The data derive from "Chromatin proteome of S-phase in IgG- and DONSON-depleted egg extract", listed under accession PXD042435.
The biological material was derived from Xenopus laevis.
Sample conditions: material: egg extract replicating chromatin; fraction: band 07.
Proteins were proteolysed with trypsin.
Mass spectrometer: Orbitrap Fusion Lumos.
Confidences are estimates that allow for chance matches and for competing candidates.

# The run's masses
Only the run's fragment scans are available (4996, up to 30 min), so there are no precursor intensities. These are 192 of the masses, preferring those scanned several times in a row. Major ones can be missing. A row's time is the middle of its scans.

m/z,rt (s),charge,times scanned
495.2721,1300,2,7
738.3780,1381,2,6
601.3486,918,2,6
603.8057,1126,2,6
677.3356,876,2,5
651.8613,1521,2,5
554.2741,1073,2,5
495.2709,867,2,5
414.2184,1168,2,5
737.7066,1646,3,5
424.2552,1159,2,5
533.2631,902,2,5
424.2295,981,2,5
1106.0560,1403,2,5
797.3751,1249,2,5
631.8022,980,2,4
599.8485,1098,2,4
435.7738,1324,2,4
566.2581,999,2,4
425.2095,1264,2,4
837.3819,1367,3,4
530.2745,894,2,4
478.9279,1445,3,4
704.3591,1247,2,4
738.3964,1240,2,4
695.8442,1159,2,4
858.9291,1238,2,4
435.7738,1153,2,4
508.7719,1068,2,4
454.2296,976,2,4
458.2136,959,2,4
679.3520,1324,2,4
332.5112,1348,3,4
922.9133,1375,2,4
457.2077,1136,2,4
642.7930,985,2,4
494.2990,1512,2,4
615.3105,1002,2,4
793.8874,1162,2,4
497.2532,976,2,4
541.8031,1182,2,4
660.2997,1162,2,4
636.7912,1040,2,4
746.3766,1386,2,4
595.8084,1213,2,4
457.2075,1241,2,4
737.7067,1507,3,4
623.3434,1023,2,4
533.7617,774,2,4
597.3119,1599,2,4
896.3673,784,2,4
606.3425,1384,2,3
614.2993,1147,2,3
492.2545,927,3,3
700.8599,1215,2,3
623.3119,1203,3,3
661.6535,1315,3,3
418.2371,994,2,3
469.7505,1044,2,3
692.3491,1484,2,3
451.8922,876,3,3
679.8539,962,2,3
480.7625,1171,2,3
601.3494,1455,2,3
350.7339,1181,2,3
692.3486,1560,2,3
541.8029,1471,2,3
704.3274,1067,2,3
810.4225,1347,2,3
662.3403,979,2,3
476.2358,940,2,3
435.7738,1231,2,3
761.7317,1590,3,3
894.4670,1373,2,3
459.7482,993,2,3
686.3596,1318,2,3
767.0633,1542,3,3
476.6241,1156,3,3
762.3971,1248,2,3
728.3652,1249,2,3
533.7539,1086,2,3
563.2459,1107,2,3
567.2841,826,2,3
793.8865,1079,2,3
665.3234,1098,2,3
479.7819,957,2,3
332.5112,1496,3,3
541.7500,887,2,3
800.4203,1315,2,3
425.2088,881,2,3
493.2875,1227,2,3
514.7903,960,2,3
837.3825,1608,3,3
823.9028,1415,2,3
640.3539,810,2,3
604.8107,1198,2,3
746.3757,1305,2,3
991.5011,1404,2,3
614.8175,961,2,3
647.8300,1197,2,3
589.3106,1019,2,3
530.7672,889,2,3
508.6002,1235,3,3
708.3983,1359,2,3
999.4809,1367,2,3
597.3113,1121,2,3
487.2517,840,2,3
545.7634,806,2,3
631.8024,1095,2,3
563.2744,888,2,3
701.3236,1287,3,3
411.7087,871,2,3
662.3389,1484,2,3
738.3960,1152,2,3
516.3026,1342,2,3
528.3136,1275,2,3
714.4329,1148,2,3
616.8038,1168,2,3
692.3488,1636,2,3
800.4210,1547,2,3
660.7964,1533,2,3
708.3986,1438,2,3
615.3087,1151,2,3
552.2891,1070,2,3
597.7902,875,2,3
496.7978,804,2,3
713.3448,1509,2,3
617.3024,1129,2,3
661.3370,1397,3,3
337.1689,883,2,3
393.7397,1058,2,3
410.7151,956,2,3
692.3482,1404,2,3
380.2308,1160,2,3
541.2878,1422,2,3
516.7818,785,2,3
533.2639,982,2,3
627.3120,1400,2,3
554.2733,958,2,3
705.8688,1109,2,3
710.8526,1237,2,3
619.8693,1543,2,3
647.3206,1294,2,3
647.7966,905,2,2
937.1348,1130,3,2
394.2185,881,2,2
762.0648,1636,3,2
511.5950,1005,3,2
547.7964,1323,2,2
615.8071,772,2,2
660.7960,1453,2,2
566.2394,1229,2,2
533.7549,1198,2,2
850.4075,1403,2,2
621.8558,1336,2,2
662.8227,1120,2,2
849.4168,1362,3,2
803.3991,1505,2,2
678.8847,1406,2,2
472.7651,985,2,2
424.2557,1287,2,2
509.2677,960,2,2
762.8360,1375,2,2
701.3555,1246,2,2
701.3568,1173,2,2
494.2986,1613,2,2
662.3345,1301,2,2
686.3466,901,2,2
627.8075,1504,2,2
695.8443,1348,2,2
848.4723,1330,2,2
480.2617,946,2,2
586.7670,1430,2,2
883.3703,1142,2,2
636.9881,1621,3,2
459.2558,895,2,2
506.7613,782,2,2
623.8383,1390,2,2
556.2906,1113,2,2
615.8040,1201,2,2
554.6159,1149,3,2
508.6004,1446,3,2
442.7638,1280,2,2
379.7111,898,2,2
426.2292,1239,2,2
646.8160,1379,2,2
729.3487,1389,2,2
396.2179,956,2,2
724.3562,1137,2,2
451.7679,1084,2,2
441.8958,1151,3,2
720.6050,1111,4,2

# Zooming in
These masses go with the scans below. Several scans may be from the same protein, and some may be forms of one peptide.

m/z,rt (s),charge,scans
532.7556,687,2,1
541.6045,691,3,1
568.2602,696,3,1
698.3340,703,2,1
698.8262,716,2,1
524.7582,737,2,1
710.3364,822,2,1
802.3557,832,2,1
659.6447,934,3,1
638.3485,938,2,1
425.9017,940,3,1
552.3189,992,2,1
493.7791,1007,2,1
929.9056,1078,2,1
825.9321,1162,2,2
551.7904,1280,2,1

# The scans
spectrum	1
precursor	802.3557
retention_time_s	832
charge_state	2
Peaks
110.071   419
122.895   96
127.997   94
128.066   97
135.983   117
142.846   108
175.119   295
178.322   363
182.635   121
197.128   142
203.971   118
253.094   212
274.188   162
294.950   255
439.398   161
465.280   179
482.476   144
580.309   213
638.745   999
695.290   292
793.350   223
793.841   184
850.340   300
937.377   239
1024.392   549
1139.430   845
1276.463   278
First choice: ITLHDSSGEEC(cam)AER - 0.99
Source protein: a variant or close relative of Lamin-B3 (lmnb3.L, P10999)
Ion assignments:
175.119: y1
850.340: y7
937.377: y8
1024.392: y9
1139.430: y10
1276.463: y11
638.745: y11^2+
695.290: y12^2+
465.280: b4
580.309: b5
197.128: b2-H2O
793.350: precursor-H2O^2+
793.841: precursor-NH3^2+
253.094: int. HD
110.071: H immonium

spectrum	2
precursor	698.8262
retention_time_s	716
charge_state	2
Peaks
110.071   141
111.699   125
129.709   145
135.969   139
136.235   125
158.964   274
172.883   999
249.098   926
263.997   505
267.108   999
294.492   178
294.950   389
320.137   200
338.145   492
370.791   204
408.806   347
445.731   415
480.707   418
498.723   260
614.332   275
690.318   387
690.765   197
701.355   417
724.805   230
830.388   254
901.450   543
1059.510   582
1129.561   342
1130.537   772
First choice: EHASAAQ(deam)SPGSPTR - 0.90
Source protein: Lamin-B3 (lmnb3.L, P10999)
Ion assignments:
614.332: y6
701.355: y7
830.388: y8
901.450: y9
1059.510: y11
1130.537: y12
267.108: b2
338.145: b3
249.098: b2-H2O
320.137: b3-H2O
690.318: precursor-NH3^2+
110.071: H immonium

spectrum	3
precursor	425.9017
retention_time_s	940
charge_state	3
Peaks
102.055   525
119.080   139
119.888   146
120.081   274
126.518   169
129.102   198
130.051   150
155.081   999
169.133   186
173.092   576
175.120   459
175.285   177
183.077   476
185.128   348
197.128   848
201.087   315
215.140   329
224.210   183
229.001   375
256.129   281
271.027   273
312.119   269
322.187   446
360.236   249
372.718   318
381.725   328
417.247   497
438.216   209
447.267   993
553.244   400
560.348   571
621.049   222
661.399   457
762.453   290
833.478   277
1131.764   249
First choice: EAELATTLSGKR - 0.99
Source protein: a variant or close relative of Lamin-B3 (lmnb3.L, P10999)
Ion assignments:
175.120: y1
360.236: y3
447.267: y4
560.348: y5
661.399: y6
762.453: y7
381.725: y7^2+
833.478: y8
417.247: y8^2+
201.087: b2
372.718: y7-H2O^2+
183.077: b2-H2O
312.119: b3-H2O
102.055: a1
173.092: a2
185.128: int. LA
197.128: int. TL-H2O
215.140: int. TL

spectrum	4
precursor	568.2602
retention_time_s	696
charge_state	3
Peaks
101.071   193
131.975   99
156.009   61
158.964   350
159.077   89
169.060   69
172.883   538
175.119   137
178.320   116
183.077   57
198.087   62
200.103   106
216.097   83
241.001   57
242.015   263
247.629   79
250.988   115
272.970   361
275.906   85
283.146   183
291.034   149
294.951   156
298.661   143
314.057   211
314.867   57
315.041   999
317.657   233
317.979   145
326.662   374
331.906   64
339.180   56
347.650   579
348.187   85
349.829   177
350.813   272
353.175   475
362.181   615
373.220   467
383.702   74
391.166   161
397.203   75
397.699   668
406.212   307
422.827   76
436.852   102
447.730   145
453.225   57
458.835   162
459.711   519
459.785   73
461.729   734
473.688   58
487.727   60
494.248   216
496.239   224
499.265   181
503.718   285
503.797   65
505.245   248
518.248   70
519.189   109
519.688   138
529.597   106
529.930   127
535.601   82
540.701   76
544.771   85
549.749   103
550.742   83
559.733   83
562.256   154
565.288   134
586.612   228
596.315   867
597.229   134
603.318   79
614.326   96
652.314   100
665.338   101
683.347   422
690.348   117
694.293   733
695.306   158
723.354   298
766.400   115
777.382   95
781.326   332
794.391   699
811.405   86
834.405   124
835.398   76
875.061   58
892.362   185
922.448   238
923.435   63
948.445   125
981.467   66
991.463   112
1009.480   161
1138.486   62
First choice: AREHASAAQSPGS(ph)PTR - 0.98
Source protein: Lamin-B3 (lmnb3.L, P10999)
Ion assignments:
175.119: y1
373.220: y3
694.293: y6
347.650: y6^2+
781.326: y7
391.166: y7^2+
1138.486: y11
494.248: b4
247.629: b4^2+
565.288: b5
283.146: b5^2+
652.314: b6
326.662: b6^2+
723.354: b7
362.181: b7^2+
794.391: b8
397.699: b8^2+
922.448: b9
461.729: b9^2+
1009.480: b10
505.245: b10^2+
499.265: y5-H3PO4
596.315: y6-H3PO4
298.661: y6-H3PO4^2+
683.347: y7-H3PO4
811.405: y8-H3PO4
892.362: y8-NH3
339.180: b3-H2O
317.657: b6-H2O^2+
353.175: b7-H2O^2+
991.463: b10-H2O
496.239: b10-H2O^2+
544.771: b11-H2O^2+
766.400: a8
535.601: precursor-H3PO4^3+
562.256: precursor-H2O^3+
159.077: int. AS
198.087: int. QS-H2O
200.103: int. AQ
216.097: int. QS
101.071: Q immonium

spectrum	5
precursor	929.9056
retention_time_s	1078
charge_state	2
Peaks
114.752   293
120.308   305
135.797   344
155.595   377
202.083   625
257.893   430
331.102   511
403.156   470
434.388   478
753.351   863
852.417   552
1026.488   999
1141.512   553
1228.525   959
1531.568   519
First choice: SNNSDLSDSSVSENTFR - 0.90
Source protein: Kinesin-like protein KIF22-B (kif22-b, Q7ZYL5) (or a close relative)
Ion assignments:
753.351: y6
852.417: y7
1026.488: y9
1141.512: y10
1228.525: y11
202.083: b2
403.156: b4

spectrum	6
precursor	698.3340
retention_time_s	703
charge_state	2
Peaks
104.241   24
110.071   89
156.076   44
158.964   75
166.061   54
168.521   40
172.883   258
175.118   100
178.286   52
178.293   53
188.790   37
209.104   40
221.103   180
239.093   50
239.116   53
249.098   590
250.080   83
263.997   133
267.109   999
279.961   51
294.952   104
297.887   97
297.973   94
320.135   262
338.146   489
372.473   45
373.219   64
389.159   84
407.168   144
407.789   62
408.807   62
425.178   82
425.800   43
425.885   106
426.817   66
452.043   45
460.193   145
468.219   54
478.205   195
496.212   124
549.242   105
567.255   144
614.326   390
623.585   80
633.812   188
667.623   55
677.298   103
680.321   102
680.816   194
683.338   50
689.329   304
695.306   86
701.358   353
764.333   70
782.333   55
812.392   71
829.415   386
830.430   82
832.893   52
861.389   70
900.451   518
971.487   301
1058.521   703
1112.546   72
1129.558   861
Compared with scan 2, the neutral mass is about 0.98 Da lighter. The peaks in common include that scan's b2, b3, y6 and y7. Moved by the same mass: that scan's y8 to 829.415, y9 to 900.451, y11 to 1058.521, y12 to 1129.558.
First choice: EHASAAQSPGSPTR - 0.99
Source protein: Lamin-B3 (lmnb3.L, P10999)
Ion assignments:
175.118: y1
373.219: y3
614.326: y6
701.358: y7
829.415: y8
900.451: y9
971.487: y10
1058.521: y11
1129.558: y12
633.812: y13^2+
267.109: b2
338.146: b3
425.178: b4
496.212: b5
567.255: b6
695.306: b7
812.392: y8-NH3
249.098: b2-H2O
320.135: b3-H2O
407.168: b4-H2O
478.205: b5-H2O
549.242: b6-H2O
677.298: b7-H2O
764.333: b8-H2O
861.389: b9-H2O
460.193: b10-NH3^2+
239.116: a2
468.219: a5
689.329: precursor-H2O^2+
209.104: int. HA
110.071: H immonium

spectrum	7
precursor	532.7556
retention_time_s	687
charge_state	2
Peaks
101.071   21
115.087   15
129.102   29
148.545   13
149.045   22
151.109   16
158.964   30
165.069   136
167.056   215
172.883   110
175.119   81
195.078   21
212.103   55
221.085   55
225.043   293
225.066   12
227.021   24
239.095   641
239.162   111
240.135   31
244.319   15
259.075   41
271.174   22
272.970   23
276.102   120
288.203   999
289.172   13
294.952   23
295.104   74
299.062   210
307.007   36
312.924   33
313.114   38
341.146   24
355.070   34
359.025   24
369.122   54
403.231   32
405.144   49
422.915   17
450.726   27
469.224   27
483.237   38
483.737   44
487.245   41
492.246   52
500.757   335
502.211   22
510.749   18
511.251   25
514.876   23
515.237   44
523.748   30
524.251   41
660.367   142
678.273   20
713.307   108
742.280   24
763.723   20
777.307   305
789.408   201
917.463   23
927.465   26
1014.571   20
First choice: M(ox)QEKEDLR - 0.99
Source protein: Lamin-B3 (lmnb3.L, P10999)
Ion assignments:
175.119: y1
288.203: y2
403.231: y3
660.367: y5
789.408: y6
917.463: y7
276.102: b2
405.144: b3
777.307: b6
271.174: y2-NH3
450.726: y7-NH3^2+
212.103: b2-CH4SO
259.075: b2-NH3
341.146: b3-CH4SO
713.307: b6-CH4SO
500.757: precursor-CH4SO^2+
523.748: precursor-H2O^2+
502.211: int. EKED
101.071: Q immonium

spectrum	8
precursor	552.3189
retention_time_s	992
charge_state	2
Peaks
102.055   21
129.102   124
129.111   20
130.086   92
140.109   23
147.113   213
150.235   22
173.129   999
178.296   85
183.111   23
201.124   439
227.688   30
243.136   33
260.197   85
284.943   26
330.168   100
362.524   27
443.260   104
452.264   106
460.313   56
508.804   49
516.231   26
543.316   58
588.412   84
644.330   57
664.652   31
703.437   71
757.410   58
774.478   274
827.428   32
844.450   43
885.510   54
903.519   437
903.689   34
First choice: SLEADKSLLK - 0.99
Source protein: Lamin-B3 (lmnb3.L, P10999)
Ion assignments:
147.113: y1
260.197: y2
460.313: y4
588.412: y5
703.437: y6
774.478: y7
903.519: y8
452.264: y8^2+
508.804: y9^2+
201.124: b2
330.168: b3
516.231: b5
644.330: b6
844.450: b8
129.102: y1-H2O
130.086: y1-NH3
885.510: y8-H2O
443.260: y8-H2O^2+
183.111: b2-H2O
827.428: b8-NH3
173.129: a2
543.316: precursor-H2O^2+
243.136: int. LE
102.055: E immonium

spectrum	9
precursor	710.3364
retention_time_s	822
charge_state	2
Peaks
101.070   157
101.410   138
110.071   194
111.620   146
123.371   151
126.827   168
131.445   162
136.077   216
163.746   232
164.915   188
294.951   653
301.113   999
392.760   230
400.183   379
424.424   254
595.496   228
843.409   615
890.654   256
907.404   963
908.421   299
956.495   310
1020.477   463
First choice: DGQVIGM(ox)GAGQQSR - 0.60
Source protein: Bifunctional purine biosynthesis protein ATIC (atic.L, Q3KQ54), if the peptide is right
Ion assignments:
907.404: y9
1020.477: y10
301.113: b3
400.183: b4
843.409: y9-CH4SO
956.495: y10-CH4SO
101.070: Q immonium

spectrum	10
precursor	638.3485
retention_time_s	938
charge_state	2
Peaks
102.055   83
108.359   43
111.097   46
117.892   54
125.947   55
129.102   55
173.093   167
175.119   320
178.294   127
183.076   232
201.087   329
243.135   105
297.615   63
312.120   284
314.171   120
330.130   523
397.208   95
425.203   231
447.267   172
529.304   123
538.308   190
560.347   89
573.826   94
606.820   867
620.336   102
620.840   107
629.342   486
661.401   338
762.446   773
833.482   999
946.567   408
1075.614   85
The same neutral mass as scan 3, at another charge and at about the same time. The peaks in common include scan 3's b2, y1, y4, y5, y6, y7 and y8.
First choice: EAELATTLSGKR - 0.99
Source protein: a variant or close relative of Lamin-B3 (lmnb3.L, P10999)
Ion assignments:
175.119: y1
447.267: y4
560.347: y5
661.401: y6
762.446: y7
833.482: y8
946.567: y9
1075.614: y10
538.308: y10^2+
573.826: y11^2+
201.087: b2
330.130: b3
529.304: y10-H2O^2+
183.076: b2-H2O
312.120: b3-H2O
425.203: b4-H2O
102.055: a1
173.093: a2
629.342: precursor-H2O^2+
243.135: int. EL
314.171: int. AEL

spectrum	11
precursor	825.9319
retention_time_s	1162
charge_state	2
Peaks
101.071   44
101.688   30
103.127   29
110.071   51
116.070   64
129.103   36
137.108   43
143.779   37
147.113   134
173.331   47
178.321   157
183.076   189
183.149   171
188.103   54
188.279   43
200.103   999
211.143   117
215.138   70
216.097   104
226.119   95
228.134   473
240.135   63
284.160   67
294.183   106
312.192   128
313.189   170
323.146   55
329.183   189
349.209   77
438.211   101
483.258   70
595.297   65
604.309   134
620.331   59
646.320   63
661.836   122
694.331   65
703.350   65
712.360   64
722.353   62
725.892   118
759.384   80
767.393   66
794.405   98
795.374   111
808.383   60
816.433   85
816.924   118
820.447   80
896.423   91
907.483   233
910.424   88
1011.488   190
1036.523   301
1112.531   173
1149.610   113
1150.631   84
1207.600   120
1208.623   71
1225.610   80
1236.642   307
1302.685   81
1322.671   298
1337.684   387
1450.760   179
First choice: AQITSLESSLRDTTK isolated at M+1 - 0.90
Source protein: a variant or close relative of Lamin-B3 (lmnb3.L, P10999)
Ion assignments:
147.113: y1
349.209: y3
620.331: y5
820.447: y7
907.483: y8
1036.523: y9
1149.610: y10
1236.642: y11
1337.684: y12
1450.760: y13
725.892: y13^2+
200.103: b2
313.189: b3
129.103: y1-H2O
183.076: b2-NH3
483.258: b5-H2O
816.433: precursor-H2O^2+
816.924: precursor-NH3^2+
215.138: int. IT
101.071: Q immonium

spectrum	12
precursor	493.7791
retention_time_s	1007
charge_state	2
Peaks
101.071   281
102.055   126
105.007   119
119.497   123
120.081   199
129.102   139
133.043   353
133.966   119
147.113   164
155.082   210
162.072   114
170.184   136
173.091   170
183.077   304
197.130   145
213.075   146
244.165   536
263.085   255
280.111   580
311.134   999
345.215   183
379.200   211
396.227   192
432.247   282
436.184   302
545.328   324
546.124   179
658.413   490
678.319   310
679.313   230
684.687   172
First choice: EAQLLSTPK - 0.99
Source protein: Kinesin-like protein KIF22-B (kif22-b, Q7ZYL5)
Ion assignments:
147.113: y1
244.165: y2
345.215: y3
432.247: y4
545.328: y5
658.413: y6
129.102: y1-H2O
183.077: b2-H2O
311.134: b3-H2O
102.055: a1
173.091: a2
101.071: Q immonium

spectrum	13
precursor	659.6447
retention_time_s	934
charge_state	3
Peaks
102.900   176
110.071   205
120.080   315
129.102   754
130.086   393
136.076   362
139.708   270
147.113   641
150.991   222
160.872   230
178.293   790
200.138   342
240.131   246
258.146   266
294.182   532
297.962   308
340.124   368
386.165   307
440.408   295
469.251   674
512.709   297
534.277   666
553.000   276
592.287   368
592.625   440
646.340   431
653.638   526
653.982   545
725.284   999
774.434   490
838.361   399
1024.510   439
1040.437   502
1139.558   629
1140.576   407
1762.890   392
First choice: SDHEQQISDYKEQLEK - 0.90
Source protein: a variant or close relative of Lamin-B3 (lmnb3.L, P10999)
Ion assignments:
147.113: y1
646.340: y5
774.434: y6
469.251: y7^2+
1139.558: y9
592.287: y14^3+
340.124: b3
725.284: b6
838.361: b7
1040.437: b9
129.102: y1-H2O
130.086: y1-NH3
258.146: y2-H2O
653.638: precursor-H2O^3+
386.165: int. EQQ
110.071: H immonium
136.076: Y immonium
592.625: y14^3+ isotope

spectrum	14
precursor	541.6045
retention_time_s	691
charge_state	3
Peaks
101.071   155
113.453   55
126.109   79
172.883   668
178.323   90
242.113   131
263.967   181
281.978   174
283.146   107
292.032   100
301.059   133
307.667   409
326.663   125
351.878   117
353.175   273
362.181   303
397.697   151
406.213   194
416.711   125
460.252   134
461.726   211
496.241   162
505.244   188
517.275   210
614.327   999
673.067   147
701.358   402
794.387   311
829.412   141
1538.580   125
Against scan 4, the neutral mass is about 79.97 Da lighter. Shared peaks include scan 4's b5^2+, b6^2+, b7^2+, b8, b8^2+, b9^2+ and b10^2+. Shifted by that mass, divided by the ion's charge: that scan's y6 to 614.327, y6^2+ to 307.667, y7 to 701.358.
First choice: AREHASAAQSPGSPTR - 0.99
Source protein: Lamin-B3 (lmnb3.L, P10999)
Ion assignments:
460.252: y4
517.275: y5
614.327: y6
307.667: y6^2+
701.358: y7
829.412: y8
283.146: b5^2+
326.663: b6^2+
362.181: b7^2+
794.387: b8
397.697: b8^2+
461.726: b9^2+
505.244: b10^2+
406.213: y8-H2O^2+
353.175: b7-H2O^2+
496.241: b10-H2O^2+
242.113: int. SPG
101.071: Q immonium

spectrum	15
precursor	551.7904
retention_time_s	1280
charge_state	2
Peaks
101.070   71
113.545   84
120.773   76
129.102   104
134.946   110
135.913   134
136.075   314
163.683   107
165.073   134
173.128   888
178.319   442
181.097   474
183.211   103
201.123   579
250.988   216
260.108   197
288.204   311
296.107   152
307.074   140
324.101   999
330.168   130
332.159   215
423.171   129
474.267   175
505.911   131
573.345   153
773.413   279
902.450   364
First choice: SLEAEVADLR - 0.99
Source protein: a variant or close relative of Lamin-B3 (lmnb3.L, P10999)
Ion assignments:
288.204: y2
474.267: y4
573.345: y5
773.413: y7
902.450: y8
201.123: b2
330.168: b3
173.128: a2

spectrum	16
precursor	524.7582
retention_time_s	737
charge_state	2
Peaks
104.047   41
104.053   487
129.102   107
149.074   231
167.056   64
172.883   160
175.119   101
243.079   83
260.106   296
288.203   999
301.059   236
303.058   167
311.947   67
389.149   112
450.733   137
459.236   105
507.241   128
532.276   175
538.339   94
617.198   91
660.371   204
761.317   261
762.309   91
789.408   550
Against scan 7, this peptide measures about 15.99 Da lighter. The peaks in common include scan 7's y1, y2, y5 and y6. Shifted by that mass: that scan's b2 to 260.106, b3 to 389.149, b6 to 761.317.
First choice: MQEKEDLR - 0.99
Source protein: Lamin-B3 (lmnb3.L, P10999)
Ion assignments:
175.119: y1
288.203: y2
532.276: y4
660.371: y5
789.408: y6
459.236: y7^2+
260.106: b2
389.149: b3
761.317: b6
450.733: y7-NH3^2+
243.079: b2-NH3
104.053: M immonium

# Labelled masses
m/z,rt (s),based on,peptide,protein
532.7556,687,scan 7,M(ox)QEKEDLR,lmnb3.L
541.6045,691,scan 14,AREHASAAQSPGSPTR,lmnb3.L
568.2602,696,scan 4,AREHASAAQSPGS(ph)PTR,lmnb3.L
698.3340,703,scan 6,EHASAAQSPGSPTR,lmnb3.L
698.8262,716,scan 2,EHASAAQ(deam)SPGSPTR,lmnb3.L
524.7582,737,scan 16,MQEKEDLR,lmnb3.L
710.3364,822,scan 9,DGQVIGM(ox)GAGQQSR (uncertain),"atic.L, if the peptide is right"
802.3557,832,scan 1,ITLHDSSGEEC(cam)AER,a variant or close relative of lmnb3.L
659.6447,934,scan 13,SDHEQQISDYKEQLEK,a variant or close relative of lmnb3.L
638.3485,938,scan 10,EAELATTLSGKR,a variant or close relative of lmnb3.L
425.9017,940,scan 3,EAELATTLSGKR,a variant or close relative of lmnb3.L
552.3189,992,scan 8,SLEADKSLLK,lmnb3.L
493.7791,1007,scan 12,EAQLLSTPK,kif22-b
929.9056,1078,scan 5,SNNSDLSDSSVSENTFR,kif22-b (or a close relative)
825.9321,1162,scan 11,AQITSLESSLRDTTK isolated at M+1,a variant or close relative of lmnb3.L
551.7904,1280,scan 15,SLEAEVADLR,a variant or close relative of lmnb3.L

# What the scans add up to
- Scans 1, 2, 3, 4, 6, 7, 8, 10, 11, 13, 14, 15 and 16: 9 peptides of Lamin-B3 (lmnb3.L, P10999) or of its close relatives.
- Scans 5 and 12: 2 peptides of Kinesin-like protein KIF22-B (kif22-b, Q7ZYL5). These scans cover residues 444-452 and 493-509 of its 650 residues. 1 of the peptides could also come from a close relative.